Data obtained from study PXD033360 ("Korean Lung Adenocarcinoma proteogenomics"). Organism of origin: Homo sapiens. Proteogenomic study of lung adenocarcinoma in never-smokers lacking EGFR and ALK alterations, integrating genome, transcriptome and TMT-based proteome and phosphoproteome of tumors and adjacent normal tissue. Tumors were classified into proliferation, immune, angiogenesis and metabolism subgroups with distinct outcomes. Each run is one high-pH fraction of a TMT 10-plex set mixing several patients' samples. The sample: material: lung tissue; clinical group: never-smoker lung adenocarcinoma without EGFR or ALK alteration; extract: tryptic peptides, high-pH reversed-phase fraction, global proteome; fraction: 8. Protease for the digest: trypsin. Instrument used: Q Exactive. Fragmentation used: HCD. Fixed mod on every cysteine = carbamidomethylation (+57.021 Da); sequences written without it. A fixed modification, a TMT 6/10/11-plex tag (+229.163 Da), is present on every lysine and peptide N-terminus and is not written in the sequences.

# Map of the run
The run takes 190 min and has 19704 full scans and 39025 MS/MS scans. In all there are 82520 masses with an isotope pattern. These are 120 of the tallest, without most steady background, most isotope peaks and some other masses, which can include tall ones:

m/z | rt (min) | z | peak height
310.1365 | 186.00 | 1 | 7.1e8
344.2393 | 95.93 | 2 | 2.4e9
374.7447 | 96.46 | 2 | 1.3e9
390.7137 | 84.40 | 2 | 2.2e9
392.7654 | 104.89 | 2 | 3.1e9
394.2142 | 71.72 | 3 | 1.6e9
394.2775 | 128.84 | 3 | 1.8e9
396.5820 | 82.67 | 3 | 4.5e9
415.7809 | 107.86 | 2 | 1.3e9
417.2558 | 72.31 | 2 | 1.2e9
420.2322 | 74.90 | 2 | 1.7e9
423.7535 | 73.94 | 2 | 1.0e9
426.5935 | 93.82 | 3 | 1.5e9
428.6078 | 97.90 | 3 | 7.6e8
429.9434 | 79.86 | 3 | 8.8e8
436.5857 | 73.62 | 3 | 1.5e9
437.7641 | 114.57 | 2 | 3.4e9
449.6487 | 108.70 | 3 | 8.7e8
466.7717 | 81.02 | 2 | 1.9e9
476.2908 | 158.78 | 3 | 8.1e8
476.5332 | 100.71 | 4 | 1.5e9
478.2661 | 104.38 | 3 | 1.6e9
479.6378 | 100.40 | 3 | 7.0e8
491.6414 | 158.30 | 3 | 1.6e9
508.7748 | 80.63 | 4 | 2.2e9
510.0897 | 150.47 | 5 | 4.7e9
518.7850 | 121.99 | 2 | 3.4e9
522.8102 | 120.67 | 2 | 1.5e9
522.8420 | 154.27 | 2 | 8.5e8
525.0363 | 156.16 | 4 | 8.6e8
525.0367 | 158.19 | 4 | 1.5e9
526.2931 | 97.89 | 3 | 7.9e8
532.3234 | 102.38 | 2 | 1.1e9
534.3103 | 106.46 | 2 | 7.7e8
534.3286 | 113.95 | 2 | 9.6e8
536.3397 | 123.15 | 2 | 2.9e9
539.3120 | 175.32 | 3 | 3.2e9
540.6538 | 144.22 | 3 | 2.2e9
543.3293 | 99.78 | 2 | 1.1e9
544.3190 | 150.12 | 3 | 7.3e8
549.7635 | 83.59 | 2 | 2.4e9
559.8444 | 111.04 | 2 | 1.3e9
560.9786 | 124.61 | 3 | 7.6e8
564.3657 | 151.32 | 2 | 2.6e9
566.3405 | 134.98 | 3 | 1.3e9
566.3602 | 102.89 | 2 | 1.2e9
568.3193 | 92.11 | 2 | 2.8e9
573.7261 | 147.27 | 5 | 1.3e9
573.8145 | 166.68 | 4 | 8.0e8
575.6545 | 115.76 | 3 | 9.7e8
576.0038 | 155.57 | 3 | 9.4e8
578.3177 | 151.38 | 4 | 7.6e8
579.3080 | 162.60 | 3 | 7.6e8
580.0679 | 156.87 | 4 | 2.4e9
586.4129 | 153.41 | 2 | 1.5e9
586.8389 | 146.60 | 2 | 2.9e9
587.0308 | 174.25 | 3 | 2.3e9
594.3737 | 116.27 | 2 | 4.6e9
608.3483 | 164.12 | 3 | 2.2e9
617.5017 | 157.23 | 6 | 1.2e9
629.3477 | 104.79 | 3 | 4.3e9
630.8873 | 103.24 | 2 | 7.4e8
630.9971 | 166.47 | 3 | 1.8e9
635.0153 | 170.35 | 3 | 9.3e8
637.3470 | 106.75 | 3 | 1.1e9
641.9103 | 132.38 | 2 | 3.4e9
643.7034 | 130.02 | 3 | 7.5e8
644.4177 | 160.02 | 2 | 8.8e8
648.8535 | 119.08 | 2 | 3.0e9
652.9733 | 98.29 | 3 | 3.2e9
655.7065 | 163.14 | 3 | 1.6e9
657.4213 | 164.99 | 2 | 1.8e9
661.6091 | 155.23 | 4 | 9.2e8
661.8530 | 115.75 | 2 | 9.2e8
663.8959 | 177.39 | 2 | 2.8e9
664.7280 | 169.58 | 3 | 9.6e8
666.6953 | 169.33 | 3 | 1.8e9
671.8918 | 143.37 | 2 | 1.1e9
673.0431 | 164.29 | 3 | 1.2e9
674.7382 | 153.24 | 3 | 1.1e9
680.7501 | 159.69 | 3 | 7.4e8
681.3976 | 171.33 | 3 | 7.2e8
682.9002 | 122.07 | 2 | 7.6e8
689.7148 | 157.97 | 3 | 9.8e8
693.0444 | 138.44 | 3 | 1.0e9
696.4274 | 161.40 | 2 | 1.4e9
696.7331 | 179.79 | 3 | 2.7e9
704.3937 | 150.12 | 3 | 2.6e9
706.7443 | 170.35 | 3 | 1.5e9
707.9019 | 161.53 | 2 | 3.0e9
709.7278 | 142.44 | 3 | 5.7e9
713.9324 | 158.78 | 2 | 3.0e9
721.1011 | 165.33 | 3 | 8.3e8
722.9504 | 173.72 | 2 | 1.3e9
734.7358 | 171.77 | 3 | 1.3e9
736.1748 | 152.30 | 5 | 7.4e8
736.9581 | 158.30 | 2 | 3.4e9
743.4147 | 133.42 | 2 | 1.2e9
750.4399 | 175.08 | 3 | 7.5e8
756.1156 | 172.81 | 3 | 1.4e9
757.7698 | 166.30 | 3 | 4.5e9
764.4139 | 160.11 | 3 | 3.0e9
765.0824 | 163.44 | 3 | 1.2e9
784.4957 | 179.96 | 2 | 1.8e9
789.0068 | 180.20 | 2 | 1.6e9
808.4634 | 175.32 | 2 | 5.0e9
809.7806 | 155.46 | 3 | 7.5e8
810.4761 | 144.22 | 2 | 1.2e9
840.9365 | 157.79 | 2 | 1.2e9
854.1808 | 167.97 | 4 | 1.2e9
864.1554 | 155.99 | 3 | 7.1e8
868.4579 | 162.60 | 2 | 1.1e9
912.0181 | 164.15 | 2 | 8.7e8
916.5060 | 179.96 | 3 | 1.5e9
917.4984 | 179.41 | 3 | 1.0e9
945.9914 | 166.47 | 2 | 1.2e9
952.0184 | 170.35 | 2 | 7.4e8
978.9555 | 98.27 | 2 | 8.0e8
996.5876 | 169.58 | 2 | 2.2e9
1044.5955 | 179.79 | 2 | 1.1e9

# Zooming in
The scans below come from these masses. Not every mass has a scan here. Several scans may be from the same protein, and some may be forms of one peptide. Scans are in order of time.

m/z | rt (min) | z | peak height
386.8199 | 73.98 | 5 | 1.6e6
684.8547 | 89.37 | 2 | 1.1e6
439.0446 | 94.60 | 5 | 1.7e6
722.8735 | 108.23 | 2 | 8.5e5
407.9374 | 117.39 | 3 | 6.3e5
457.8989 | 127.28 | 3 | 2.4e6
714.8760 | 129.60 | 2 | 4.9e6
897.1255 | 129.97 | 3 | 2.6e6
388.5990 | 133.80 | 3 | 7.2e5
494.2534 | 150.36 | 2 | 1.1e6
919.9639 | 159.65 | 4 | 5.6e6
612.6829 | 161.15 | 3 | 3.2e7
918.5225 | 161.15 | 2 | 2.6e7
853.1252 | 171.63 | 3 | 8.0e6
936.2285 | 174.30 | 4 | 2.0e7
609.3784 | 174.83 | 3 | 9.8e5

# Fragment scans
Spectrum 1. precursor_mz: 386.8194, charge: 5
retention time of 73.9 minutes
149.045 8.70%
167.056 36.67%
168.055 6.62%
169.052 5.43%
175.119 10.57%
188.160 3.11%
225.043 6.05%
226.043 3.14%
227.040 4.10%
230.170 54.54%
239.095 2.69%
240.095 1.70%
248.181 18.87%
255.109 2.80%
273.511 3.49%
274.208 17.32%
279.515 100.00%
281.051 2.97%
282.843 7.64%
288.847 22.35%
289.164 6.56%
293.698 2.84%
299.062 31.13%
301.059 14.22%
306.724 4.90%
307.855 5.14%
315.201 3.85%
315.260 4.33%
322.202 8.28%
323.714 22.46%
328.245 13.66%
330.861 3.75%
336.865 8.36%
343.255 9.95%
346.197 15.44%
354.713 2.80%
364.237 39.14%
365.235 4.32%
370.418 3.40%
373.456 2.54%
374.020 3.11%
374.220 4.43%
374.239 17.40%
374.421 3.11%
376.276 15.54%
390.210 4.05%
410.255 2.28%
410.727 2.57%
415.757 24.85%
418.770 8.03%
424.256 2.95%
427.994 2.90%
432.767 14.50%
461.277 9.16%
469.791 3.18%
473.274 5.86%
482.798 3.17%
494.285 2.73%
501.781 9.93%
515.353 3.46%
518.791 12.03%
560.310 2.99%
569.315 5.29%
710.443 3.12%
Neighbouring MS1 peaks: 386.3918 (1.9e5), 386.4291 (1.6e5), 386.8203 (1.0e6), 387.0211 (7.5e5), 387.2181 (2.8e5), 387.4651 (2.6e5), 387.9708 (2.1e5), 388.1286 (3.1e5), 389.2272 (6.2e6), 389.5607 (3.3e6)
Peak labels: 376.276 = y1 +K | 323.714 = y3²⁺ +NR | 374.239 = y4²⁺ +T | 343.255 = b1 +I | 306.724 = b3²⁺ +IR | 364.237 = b4²⁺ +D | 432.767 = b5²⁺ +H | 288.847 = b5³⁺ | 461.277 = b6²⁺ +G | 307.855 = b6³⁺ | 518.791 = b7²⁺ +D | 346.197 = b7³⁺ | 515.353 = y2-NH3 | 315.201 = y3-NH3²⁺ | 365.235 = y4-H2O²⁺ | 710.443 = b4-NH3 | 424.256 = b5-NH3²⁺ | 315.260 = a1 | 374.020 = prec-CH4SO⁵⁺ | 230.170 = tag ion | 374.220 = prec-CH4SO⁵⁺ M+1 | 374.421 = prec-CH4SO⁵⁺ M+2
Best hit: IIRDHGDM(ox)TNRK
Confidence: 99%

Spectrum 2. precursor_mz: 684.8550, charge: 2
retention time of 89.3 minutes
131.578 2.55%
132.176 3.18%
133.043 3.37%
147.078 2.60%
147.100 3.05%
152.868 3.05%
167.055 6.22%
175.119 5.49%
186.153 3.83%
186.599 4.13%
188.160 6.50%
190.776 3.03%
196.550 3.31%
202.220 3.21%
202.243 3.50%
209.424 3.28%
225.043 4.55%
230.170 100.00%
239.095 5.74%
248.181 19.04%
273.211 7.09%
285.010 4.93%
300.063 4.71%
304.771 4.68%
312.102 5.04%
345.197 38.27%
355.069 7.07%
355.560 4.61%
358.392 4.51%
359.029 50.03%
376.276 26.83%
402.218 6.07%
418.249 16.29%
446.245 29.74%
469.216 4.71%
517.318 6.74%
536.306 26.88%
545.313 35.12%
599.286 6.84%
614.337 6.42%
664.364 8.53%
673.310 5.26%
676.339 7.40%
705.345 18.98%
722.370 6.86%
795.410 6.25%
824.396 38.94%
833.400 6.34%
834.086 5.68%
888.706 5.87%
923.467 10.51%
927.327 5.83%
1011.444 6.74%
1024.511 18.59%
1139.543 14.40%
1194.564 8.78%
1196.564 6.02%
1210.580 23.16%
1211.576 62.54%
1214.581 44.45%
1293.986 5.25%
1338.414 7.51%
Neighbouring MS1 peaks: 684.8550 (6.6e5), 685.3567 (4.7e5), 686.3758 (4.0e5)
Peak labels: 376.276 = y1 +K | 536.306 = y2 +C | 664.364 = y3 +Q | 824.396 = y4 +C | 923.467 = y5 +V | 1024.511 = y6 +T | 345.197 = b1 +D | 446.245 = b2 +T | 545.313 = b3 +V | 705.345 = b4 +C | 833.400 = b5 +Q | 418.249 = a2 | 517.318 = a3 | 676.339 = prec-NH3²⁺ | 133.043 = imm(C(cam)) | 230.170 = tag ion
Best hit: DTVCQCK
Confidence: 99%

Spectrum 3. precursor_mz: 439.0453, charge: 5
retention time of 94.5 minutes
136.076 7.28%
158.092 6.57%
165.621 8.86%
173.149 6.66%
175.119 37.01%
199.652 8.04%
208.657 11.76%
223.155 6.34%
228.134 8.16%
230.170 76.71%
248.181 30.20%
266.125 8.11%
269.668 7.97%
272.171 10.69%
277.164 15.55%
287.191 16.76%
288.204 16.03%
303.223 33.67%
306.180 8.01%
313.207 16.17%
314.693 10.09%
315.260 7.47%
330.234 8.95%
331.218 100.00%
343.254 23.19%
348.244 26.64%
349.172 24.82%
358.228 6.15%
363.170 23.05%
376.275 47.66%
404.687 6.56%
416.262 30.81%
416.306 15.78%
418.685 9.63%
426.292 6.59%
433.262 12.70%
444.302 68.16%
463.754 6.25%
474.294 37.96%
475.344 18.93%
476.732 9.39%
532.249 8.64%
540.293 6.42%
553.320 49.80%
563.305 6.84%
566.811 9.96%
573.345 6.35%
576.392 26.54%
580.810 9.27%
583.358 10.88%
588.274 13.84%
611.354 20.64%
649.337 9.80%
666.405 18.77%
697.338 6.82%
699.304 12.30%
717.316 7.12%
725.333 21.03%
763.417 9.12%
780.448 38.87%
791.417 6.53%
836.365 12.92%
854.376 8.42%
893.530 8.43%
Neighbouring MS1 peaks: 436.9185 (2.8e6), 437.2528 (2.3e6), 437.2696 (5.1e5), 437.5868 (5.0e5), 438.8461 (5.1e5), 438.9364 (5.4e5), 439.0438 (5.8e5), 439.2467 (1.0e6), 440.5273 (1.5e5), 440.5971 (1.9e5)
Peak labels: 175.119 = y1 +R | 288.204 = y2 +L | 416.262 = y3 +Q | 553.320 = y4 +H | 277.164 = y4²⁺ | 666.405 = y5 +I | 780.448 = y6 +N | 893.530 = y7 +I | 331.218 = b1 +T | 444.302 = b2 +I | 573.345 = b3 +E | 580.810 = b9²⁺ | 649.337 = b10²⁺ +H | 158.092 = y1-NH3 | 763.417 = y6-NH3 | 426.292 = b2-H2O | 303.223 = a1 | 416.306 = a2 | 228.134 = int. IN | 266.125 = int. HQ | 230.170 = tag ion
Best hit: TIEGSGRTEHINIHQLR selected as M+1
Confidence: 99%

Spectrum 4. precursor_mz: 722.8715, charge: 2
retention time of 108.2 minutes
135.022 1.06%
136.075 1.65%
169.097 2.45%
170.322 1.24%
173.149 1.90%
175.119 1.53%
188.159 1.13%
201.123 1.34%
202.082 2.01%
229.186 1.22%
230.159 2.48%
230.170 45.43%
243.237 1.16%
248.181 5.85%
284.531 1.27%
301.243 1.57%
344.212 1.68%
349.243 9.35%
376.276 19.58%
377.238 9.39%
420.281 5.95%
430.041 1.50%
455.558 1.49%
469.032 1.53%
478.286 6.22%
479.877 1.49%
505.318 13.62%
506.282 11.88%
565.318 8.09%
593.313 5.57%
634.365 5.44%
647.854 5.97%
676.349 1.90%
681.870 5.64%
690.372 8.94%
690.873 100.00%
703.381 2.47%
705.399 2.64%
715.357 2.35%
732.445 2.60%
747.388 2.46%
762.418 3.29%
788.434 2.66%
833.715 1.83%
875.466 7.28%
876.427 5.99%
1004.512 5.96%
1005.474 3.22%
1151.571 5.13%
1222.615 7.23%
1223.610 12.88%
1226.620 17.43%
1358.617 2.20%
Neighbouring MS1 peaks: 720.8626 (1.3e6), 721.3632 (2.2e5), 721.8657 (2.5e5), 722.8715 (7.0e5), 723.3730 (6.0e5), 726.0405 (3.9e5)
Peak labels: 376.276 = y1 +K | 505.318 = y2 +E | 634.365 = y3 +E | 705.399 = y4 +A | 377.238 = b1 +F | 506.282 = b2 +E | 593.313 = b3 +S | 788.434 = y5-CH4SO | 875.466 = y6-CH4SO | 1004.512 = y7-CH4SO | 676.349 = b4-CH4SO | 747.388 = b5-CH4SO | 876.427 = b6-CH4SO | 1005.474 = b7-CH4SO | 349.243 = a1 | 478.286 = a2 | 565.318 = a3 | 690.873 = prec-CH4SO²⁺ | 230.170 = tag ion
Best hit: FESM(ox)AEEK
Confidence: 99%

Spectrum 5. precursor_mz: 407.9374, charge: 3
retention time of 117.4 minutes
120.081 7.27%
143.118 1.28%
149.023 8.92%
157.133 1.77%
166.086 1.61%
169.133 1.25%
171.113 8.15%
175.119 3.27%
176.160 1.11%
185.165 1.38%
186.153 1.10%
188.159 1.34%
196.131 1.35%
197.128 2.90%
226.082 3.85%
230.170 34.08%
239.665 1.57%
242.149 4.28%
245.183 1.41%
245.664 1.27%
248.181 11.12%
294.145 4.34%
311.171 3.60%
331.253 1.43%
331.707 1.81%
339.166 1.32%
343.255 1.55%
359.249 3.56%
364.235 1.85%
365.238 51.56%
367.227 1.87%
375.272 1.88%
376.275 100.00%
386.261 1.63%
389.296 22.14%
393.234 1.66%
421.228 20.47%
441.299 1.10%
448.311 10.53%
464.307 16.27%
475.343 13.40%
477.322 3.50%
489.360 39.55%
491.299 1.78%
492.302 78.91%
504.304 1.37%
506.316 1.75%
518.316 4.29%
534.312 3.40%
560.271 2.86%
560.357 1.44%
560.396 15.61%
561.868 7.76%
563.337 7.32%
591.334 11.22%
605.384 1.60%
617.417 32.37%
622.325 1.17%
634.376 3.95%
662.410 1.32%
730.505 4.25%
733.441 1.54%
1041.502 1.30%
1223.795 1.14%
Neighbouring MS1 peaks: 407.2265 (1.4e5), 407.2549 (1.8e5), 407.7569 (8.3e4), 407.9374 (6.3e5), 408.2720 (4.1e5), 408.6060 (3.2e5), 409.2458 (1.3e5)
Peak labels: 376.275 = y1 +K | 489.360 = y2 +L | 245.183 = y2²⁺ | 560.396 = y3 +A | 617.417 = y4 +G | 730.505 = y5 +L | 492.302 = b2 +VY | 605.384 = b3 +L | 662.410 = b4 +G | 733.441 = b5 +A | 359.249 = y1-NH3 | 464.307 = a2 | 143.118 = int. LG-CO | 171.113 = int. LG | 242.149 = int. LGA | 230.170 = tag ion
Best hit: VYLGALK
Confidence: 95%

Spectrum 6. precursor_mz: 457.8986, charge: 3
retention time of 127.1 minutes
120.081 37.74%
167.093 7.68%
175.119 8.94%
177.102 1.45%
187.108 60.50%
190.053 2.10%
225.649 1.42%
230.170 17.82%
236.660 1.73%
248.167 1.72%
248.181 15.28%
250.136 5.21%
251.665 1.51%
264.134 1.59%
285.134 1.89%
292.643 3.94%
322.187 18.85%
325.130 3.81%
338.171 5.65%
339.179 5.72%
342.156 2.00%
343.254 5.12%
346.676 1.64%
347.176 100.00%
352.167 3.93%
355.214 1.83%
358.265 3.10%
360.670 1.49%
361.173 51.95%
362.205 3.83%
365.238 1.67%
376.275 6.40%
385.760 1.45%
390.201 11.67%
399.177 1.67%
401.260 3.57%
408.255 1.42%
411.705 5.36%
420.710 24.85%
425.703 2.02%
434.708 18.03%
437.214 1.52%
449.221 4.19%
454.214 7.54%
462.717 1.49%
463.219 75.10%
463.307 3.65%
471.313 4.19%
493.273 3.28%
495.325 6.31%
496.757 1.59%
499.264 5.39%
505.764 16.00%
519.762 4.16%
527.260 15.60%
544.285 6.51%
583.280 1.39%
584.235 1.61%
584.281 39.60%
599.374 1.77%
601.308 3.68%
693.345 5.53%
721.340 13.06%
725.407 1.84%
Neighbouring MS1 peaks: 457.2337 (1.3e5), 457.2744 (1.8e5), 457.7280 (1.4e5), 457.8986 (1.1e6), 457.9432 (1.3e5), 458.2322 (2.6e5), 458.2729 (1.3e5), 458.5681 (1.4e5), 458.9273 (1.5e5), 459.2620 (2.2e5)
Peak labels: 187.108 = y2 +PA | 390.201 = b1 +C | 527.260 = b2 +H | 264.134 = b2²⁺ | 584.281 = b3 +G | 292.643 = b3²⁺ | 721.340 = b4 +H | 361.173 = b4²⁺ | 434.708 = b5²⁺ +F | 463.219 = b6²⁺ +G | 519.762 = b7²⁺ +L | 352.167 = b4-H2O²⁺ | 425.703 = b5-H2O²⁺ | 454.214 = b6-H2O²⁺ | 362.205 = a1 | 499.264 = a2 | 693.345 = a4 | 285.134 = int. HF | 342.156 = int. GHF | 399.177 = int. GHFG | 120.081 = imm(F) | 230.170 = tag ion
Best hit: CHGHFGLFPA
Confidence: 99%

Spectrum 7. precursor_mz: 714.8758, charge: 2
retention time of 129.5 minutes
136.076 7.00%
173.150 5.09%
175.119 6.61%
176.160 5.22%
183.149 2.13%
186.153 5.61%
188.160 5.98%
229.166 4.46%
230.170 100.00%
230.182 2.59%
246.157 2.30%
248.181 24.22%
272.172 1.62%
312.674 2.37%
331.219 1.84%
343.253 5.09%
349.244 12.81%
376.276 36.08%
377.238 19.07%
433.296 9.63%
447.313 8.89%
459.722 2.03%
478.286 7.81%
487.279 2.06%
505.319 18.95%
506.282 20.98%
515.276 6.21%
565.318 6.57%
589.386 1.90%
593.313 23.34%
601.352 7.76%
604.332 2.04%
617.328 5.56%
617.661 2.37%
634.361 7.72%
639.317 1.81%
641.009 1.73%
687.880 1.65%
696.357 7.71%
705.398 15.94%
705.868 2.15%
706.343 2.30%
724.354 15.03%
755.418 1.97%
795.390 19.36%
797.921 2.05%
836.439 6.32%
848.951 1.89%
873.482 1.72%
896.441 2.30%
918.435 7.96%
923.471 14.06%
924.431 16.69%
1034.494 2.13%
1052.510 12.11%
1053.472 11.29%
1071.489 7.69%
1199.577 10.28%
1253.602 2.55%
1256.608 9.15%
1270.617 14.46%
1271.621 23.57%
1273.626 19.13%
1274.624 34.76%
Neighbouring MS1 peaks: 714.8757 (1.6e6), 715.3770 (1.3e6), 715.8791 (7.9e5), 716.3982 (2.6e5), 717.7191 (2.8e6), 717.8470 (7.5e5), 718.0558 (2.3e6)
Compared with scan 4, this peptide measures about 15.99 Da lighter. The peaks in common include that scan's b1, b2, b3, y1, y2, y3 and y4.
Peak labels: 376.276 = y1 +K | 505.319 = y2 +E | 634.361 = y3 +E | 705.398 = y4 +A | 836.439 = y5 +M | 923.471 = y6 +S | 1052.510 = y7 +E | 377.238 = b1 +F | 506.282 = b2 +E | 593.313 = b3 +S | 724.354 = b4 +M | 795.390 = b5 +A | 924.431 = b6 +E | 1053.472 = b7 +E | 1034.494 = y7-H2O | 706.343 = b4-H2O | 349.244 = a1 | 478.286 = a2 | 565.318 = a3 | 696.357 = a4 | 896.441 = a6 | 705.868 = prec-H2O²⁺ | 230.170 = tag ion
Best hit: FESMAEEK
Confidence: 99%

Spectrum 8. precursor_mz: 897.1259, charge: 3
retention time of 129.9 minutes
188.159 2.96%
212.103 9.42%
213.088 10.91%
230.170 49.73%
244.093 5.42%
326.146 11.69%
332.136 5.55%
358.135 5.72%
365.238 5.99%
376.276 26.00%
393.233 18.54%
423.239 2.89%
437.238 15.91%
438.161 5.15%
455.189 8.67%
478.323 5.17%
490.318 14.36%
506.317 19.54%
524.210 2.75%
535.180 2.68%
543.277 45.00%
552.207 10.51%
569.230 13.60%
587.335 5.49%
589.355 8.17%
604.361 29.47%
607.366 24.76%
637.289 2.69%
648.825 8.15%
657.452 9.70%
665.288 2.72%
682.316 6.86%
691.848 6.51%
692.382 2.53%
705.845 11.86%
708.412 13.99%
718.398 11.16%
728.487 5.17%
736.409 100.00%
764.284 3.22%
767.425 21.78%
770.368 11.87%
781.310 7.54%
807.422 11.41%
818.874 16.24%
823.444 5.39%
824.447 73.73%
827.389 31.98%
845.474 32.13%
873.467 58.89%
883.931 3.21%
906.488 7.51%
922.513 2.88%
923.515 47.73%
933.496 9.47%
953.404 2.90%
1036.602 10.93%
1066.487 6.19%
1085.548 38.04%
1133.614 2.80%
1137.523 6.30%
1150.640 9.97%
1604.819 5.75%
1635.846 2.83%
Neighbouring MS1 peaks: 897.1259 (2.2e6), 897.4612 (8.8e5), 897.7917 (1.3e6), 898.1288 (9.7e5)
Peak labels: 376.276 = y1 +K | 490.318 = y2 +N | 604.361 = y3 +N | 767.425 = y4 +Y | 824.447 = y5 +G | 923.515 = y6 +V | 1036.602 = y7 +I | 1150.640 = y8 +N | 1604.819 = y12 | 393.233 = b1 +Y | 506.317 = b2 +L | 607.366 = b3 +T | 736.409 = b4 +E | 873.467 = b5 +H | 437.238 = b5²⁺ | 1085.548 = b7 +PD | 543.277 = b7²⁺ | 648.825 = b9²⁺ +PN | 705.845 = b10²⁺ +N | 770.368 = b11²⁺ +E | 827.389 = b12²⁺ +N | 883.931 = b13²⁺ +I | 587.335 = y3-NH3 | 807.422 = y5-NH3 | 906.488 = y6-NH3 | 1133.614 = y8-NH3 | 589.355 = b3-H2O | 718.398 = b4-H2O | 818.874 = b12-NH3²⁺ | 365.238 = a1 | 478.323 = a2 | 708.412 = a4 | 845.474 = a5 | 212.103 = int. PN | 213.088 = int. PD | 244.093 = int. NE | 326.146 = int. PNN | 358.135 = int. NNE | 455.189 = int. PNNE | 569.230 = int. PNNEN | 682.316 = int. PNNENI | 230.170 = tag ion
Best hit: YLTEHPDPNNENIVGYNNK
Confidence: 99%

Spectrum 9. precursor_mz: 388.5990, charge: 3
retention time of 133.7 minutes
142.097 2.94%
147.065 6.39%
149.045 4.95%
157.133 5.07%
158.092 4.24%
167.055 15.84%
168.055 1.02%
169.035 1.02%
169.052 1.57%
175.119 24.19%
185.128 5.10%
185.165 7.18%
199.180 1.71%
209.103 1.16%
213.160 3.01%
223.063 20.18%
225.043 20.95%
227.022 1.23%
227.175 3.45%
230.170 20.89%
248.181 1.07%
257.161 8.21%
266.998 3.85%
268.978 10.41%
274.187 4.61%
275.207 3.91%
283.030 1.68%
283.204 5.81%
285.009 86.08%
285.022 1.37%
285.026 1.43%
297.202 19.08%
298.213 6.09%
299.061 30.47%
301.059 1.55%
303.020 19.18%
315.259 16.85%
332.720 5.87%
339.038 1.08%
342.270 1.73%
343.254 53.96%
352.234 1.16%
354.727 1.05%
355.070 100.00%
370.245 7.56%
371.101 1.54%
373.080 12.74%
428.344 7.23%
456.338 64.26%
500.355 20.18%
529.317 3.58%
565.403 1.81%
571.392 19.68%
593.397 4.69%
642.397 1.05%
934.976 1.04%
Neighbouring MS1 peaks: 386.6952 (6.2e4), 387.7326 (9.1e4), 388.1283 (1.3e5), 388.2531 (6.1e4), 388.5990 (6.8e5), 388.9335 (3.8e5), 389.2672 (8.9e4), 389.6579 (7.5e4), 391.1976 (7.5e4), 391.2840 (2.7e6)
Peak labels: 175.119 = y1 +R | 274.187 = y2 +V | 500.355 = y4 +IL | 571.392 = y5 +A | 354.727 = y6²⁺ +H | 343.254 = b1 +L | 456.338 = b2 +I | 593.397 = b3 +H | 297.202 = b3²⁺ | 332.720 = b4²⁺ +A | 158.092 = y1-NH3 | 257.161 = y2-NH3 | 370.245 = y3-NH3 | 315.259 = a1 | 428.344 = a2 | 565.403 = a3 | 298.213 = int. AIL | 230.170 = tag ion
Best hit: LIHAILVR
Confidence: 99%

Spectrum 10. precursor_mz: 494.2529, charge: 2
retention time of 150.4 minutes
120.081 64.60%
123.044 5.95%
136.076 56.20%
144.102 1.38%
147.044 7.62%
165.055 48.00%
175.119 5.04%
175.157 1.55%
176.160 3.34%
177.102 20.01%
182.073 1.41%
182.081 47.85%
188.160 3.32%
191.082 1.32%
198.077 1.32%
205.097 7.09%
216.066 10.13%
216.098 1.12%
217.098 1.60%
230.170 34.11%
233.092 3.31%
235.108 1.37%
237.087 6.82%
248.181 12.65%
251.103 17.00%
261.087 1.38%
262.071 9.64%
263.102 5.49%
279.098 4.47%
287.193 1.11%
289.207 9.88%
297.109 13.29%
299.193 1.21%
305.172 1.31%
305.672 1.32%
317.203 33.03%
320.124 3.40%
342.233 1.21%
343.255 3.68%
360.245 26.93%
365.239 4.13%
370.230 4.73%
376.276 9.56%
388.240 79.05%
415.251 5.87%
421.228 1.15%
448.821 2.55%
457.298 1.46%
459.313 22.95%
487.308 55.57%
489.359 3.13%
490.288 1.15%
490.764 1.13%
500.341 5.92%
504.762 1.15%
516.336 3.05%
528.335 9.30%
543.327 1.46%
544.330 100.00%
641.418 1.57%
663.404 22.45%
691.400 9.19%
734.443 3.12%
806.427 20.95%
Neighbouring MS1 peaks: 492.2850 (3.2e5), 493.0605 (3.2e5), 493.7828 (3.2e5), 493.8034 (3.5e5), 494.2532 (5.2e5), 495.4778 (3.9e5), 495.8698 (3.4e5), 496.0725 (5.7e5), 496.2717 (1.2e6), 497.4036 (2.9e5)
Peak labels: 182.081 = y1 +Y | 297.109 = y2 +D | 317.203 = b1 +S | 388.240 = b2 +A | 487.308 = b3 +V | 544.330 = b4 +G | 691.400 = b5 +F | 806.427 = b6 +D | 279.098 = y2-H2O | 370.230 = b2-H2O | 289.207 = a1 | 360.245 = a2 | 459.313 = a3 | 516.336 = a4 | 663.404 = a5 | 177.102 = int. GF-CO | 205.097 = int. GF | 235.108 = int. FD-CO | 263.102 = int. FD | 320.124 = int. GFD | 120.081 = imm(F) | 136.076 = imm(Y) | 230.170 = tag ion
Best hit: SAVGFDY
Confidence: 98%

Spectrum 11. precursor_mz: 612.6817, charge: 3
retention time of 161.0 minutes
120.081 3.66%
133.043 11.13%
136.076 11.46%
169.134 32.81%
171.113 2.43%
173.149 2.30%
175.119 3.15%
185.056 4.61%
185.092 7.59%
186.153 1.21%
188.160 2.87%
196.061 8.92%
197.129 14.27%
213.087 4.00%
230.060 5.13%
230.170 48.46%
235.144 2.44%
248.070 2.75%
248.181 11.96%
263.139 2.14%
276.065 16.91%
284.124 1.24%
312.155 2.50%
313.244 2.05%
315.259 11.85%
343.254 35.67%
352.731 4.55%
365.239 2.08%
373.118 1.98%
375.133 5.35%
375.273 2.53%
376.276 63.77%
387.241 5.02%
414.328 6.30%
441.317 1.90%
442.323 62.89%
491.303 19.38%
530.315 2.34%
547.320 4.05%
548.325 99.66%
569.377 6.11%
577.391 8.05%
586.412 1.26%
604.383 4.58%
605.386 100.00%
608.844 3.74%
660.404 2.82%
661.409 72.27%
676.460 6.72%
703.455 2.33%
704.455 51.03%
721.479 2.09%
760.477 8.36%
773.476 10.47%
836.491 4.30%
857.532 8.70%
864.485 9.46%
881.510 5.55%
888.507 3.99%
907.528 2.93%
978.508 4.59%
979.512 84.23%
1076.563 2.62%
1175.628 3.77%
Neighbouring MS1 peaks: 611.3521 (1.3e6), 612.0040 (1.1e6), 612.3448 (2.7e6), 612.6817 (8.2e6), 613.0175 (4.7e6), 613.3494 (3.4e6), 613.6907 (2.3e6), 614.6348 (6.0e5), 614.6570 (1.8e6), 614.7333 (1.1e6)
Peak labels: 376.276 = y1 +K | 491.303 = y2 +D | 548.325 = y3 +G | 661.409 = y4 +L | 760.477 = y5 +V | 857.532 = y6 +P | 343.254 = b1 +L | 442.323 = b2 +V | 605.386 = b3 +Y | 704.455 = b4 +V | 864.485 = b5 +C | 979.512 = b6 +D | 1076.563 = b7 +P | 1175.628 = b8 +V | 530.315 = y3-H2O | 315.259 = a1 | 414.328 = a2 | 577.391 = a3 | 676.460 = a4 | 836.491 = a5 | 169.134 = int. PV-CO | 171.113 = int. LG | 185.092 = int. DP-CO | 197.129 = int. PV | 213.087 = int. DP | 235.144 = int. VY-CO | 248.070 = int. CD-CO | 263.139 = int. VY | 276.065 = int. CD | 312.155 = int. DPV | 373.118 = int. CDP | 375.133 = int. VCD | 133.043 = imm(C(cam)) | 136.076 = imm(Y) | 230.170 = tag ion
Best hit: LVYVCDPVLGDK
Confidence: 99%

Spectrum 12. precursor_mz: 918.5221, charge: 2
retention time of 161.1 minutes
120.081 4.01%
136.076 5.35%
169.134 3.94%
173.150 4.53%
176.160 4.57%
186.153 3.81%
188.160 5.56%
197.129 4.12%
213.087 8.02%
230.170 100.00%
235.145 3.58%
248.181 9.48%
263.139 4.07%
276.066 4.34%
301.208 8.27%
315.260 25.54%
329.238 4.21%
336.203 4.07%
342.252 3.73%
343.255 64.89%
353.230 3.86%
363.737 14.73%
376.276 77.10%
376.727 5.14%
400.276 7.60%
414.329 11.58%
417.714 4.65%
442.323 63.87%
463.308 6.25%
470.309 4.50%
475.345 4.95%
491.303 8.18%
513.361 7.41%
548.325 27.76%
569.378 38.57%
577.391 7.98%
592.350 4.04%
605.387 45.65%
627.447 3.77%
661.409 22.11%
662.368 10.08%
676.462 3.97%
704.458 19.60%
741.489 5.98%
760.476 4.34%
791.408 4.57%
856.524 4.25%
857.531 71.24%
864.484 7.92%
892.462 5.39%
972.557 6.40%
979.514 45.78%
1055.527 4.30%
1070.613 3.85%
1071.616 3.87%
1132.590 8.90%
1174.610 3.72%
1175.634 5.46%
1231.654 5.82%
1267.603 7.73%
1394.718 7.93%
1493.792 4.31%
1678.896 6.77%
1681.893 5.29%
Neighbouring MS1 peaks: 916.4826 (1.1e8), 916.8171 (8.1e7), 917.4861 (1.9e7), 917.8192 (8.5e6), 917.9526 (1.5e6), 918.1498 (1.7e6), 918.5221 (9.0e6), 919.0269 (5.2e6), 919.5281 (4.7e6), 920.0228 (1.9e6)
The same neutral mass as scan 11, at another charge and at about the same time. Recurring here: that scan's b6, b8, y1, y2, y3, y4, y5 and y6.
Peak labels: 376.276 = y1 +K | 491.303 = y2 +D | 548.325 = y3 +G | 661.409 = y4 +L | 760.476 = y5 +V | 857.531 = y6 +P | 972.557 = y7 +D | 1132.590 = y8 +C | 1231.654 = y9 +V | 1394.718 = y10 +Y | 1493.792 = y11 +V | 343.255 = b1 +L | 442.323 = b2 +V | 605.387 = b3 +Y | 704.458 = b4 +V | 864.484 = b5 +C | 979.514 = b6 +D | 1175.634 = b8 +PV | 315.260 = a1 | 414.329 = a2 | 577.391 = a3 | 676.462 = a4 | 169.134 = int. PV-CO | 197.129 = int. PV | 213.087 = int. DP | 235.145 = int. VY-CO | 263.139 = int. VY | 276.066 = int. CD | 136.076 = imm(Y) | 230.170 = tag ion
Best hit: LVYVCDPVLGDK
Confidence: 99%

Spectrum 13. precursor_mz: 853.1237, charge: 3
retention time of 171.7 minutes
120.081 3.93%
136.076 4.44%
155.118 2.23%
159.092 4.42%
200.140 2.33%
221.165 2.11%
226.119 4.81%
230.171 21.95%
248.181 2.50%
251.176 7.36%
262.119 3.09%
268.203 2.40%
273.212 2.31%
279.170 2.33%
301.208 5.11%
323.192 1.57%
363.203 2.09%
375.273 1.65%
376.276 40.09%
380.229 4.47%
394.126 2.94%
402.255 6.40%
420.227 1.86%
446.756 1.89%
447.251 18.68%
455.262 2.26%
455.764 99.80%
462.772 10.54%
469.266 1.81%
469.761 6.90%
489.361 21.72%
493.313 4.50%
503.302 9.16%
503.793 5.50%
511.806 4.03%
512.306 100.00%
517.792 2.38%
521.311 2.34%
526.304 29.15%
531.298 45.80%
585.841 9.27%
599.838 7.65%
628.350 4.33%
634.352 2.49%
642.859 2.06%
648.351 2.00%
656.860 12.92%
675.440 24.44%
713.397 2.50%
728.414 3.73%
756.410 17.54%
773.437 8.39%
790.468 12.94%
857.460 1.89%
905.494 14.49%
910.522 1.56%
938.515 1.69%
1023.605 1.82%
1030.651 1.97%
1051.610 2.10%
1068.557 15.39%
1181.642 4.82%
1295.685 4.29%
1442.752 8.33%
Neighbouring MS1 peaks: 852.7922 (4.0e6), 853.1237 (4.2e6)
Peak labels: 376.276 = y1 +K | 489.361 = y2 +L | 675.440 = y3 +W | 790.468 = y4 +D | 905.494 = y5 +D | 1068.557 = y6 +Y | 1181.642 = y7 +L | 1295.685 = y8 +N | 648.351 = y8²⁺ | 1442.752 = y9 +F | 301.208 = b1 +A | 402.255 = b2 +T | 531.298 = b3 +E | 628.350 = b4 +P | 756.410 = b5 +Q | 773.437 = y4-NH3 | 938.515 = b7-CH4SO | 273.212 = a1 | 503.302 = a3 | 728.414 = a5 | 394.126 = int. YDD | 120.081 = imm(F) | 136.076 = imm(Y) | 159.092 = imm(W) | 230.171 = tag ion
Best hit: ATEPQM(ox)VLFNLYDDWLK
Confidence: 90%

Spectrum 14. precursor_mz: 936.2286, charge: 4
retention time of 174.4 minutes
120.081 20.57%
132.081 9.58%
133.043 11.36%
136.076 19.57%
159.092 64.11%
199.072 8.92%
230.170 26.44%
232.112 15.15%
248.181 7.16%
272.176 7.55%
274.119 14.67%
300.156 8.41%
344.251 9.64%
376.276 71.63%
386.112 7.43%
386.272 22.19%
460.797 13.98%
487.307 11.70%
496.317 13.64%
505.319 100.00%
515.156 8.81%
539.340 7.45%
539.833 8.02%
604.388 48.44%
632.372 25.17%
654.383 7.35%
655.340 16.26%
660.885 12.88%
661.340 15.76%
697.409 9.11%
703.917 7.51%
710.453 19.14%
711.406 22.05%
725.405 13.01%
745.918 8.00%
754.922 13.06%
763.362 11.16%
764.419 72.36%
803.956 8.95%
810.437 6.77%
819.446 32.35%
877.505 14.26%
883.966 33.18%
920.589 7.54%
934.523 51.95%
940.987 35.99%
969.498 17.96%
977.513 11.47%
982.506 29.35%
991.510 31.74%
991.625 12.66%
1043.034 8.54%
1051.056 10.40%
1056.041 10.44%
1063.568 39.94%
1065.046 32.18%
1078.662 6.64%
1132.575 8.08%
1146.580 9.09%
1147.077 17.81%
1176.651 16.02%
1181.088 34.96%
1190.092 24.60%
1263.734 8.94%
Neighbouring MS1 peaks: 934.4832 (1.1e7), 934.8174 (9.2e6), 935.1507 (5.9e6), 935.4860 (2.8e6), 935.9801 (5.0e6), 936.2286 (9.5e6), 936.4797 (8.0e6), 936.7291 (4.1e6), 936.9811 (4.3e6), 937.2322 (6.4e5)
Peak labels: 376.276 = y1 +K | 505.319 = y2 +E | 604.388 = y3 +V | 764.419 = y4 +C | 877.505 = y5 +L | 934.523 = y6 +G | 1063.568 = y7 +E | 1176.651 = y8 +L | 386.272 = b1 +R | 710.453 = b4 +PLN | 920.589 = b6 +PL | 460.797 = b6²⁺ | 991.625 = b7 +A | 496.317 = b7²⁺ | 1078.662 = b8 +S | 539.833 = b8²⁺ | 1263.734 = b10 +GQ | 632.372 = b10²⁺ | 660.885 = b11²⁺ +G | 711.406 = b12²⁺ +T | 754.922 = b13²⁺ +S | 819.446 = b14²⁺ +E | 883.966 = b15²⁺ +E | 940.987 = b16²⁺ +N | 991.510 = b17²⁺ +T | 1065.046 = b18²⁺ +F | 1146.580 = b19²⁺ +Y | 1190.092 = b20²⁺ +S | 487.307 = y2-H2O | 745.918 = b13-H2O²⁺ | 810.437 = b14-H2O²⁺ | 982.506 = b17-H2O²⁺ | 1056.041 = b18-H2O²⁺ | 1181.088 = b20-H2O²⁺ | 274.119 = int. SW | 300.156 = int. LEG | 120.081 = imm(F) | 133.043 = imm(C(cam)) | 136.076 = imm(Y) | 159.092 = imm(W) | 230.170 = tag ion | 1147.077 = b19²⁺ M+1
Best hit: RPLNPLASGQGTSEENTFYSWLEGLCVEK selected as M+1
Confidence: 99%

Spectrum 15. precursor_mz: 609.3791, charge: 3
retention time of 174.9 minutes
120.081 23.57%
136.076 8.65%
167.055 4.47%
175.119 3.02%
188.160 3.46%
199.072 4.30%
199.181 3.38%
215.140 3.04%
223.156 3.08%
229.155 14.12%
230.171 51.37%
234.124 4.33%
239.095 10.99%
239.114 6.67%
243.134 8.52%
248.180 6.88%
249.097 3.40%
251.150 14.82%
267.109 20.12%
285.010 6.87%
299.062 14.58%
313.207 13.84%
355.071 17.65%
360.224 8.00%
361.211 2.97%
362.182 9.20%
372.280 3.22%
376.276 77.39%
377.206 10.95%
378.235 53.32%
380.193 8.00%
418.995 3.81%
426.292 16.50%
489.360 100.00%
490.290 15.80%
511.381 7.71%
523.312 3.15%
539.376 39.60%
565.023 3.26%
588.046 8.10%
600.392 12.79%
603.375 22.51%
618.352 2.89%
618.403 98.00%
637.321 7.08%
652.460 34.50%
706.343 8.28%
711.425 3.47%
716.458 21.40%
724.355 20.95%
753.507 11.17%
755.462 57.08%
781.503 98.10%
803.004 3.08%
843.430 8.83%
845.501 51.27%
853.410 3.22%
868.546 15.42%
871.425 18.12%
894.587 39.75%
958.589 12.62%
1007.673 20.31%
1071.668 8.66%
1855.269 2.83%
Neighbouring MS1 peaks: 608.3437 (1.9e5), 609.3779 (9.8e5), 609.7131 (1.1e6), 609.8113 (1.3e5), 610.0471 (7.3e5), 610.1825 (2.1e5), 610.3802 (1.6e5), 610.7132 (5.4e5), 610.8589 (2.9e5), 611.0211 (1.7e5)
Peak labels: 376.276 = y1 +K | 489.360 = y2 +I | 618.403 = y3 +E | 755.462 = y4 +H | 378.235 = y4²⁺ | 868.546 = y5 +L | 377.206 = b1 +M(ox) | 490.290 = b2 +L | 603.375 = b3 +L | 716.458 = b4 +L | 845.501 = b5 +E | 958.589 = b6 +I | 1071.668 = b7 +L | 600.392 = y3-H2O | 426.292 = b2-CH4SO | 539.376 = b3-CH4SO | 652.460 = b4-CH4SO | 781.503 = b5-CH4SO | 894.587 = b6-CH4SO | 1007.673 = b7-CH4SO | 588.046 = prec-CH4SO³⁺ | 215.140 = int. LE-CO | 223.156 = int. LH-CO | 239.114 = int. HE-CO | 243.134 = int. LE | 249.097 = int. HE-H2O | 251.150 = int. LH | 267.109 = int. HE | 362.182 = int. LHE-H2O | 380.193 = int. LHE | 230.171 = tag ion
Best hit: M(ox)LLLEILHEIK
Confidence: 99%

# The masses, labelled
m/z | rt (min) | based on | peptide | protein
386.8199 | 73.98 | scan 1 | IIRDHGDM(ox)TNRK | PRPF8
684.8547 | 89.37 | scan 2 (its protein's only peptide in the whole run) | DTVCQCK | TNFRSF10C (rests on one peptide)
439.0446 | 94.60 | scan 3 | TIEGSGRTEHINIHQLR selected as M+1 | HCLS1
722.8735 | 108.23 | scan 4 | FESM(ox)AEEK | HCLS1
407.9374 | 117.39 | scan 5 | VYLGALK | PRPF8
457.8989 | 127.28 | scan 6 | CHGHFGLFPA | HCLS1
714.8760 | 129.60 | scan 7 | FESMAEEK | HCLS1
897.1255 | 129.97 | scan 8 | YLTEHPDPNNENIVGYNNK | PRPF8
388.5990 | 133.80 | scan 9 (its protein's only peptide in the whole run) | LIHAILVR | MTCL2 (rests on one peptide)
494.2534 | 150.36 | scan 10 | SAVGFDY | HCLS1 (or a close relative)
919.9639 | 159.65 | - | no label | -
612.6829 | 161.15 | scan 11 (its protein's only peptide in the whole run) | LVYVCDPVLGDK | PDXK (rests on one peptide)
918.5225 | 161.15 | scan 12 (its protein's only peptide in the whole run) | LVYVCDPVLGDK | PDXK (rests on one peptide)
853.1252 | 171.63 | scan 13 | ATEPQM(ox)VLFNLYDDWLK | PRPF8
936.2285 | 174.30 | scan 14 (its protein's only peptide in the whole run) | RPLNPLASGQGTSEENTFYSWLEGLCVEK selected as M+1 | ERO1A (rests on one peptide)
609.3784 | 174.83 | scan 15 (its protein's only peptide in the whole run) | M(ox)LLLEILHEIK | ERO1A (rests on one peptide)

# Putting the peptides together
- Scans 1, 5, 8 and 13: 4 peptides of Pre-mRNA-processing-splicing factor 8 (PRPF8, Q6P2Q9). These scans cover residues 69-80, 87-93, 1113-1131 and 1909-1925 of its 2335 residues.
- Scans 3, 4, 6, 7 and 10: 4 peptides of Hematopoietic lineage cell-specific protein (HCLS1, P14317). These scans cover residues 42-58, 134-140, 242-249 and 470-479 of its 486 residues. 1 of the peptides could also come from a close relative.
- Scans 14 and 15: 2 peptides of ERO1-like protein alpha (ERO1A, Q96HE7). These scans cover residues 216-244 and 342-352 of its 468 residues.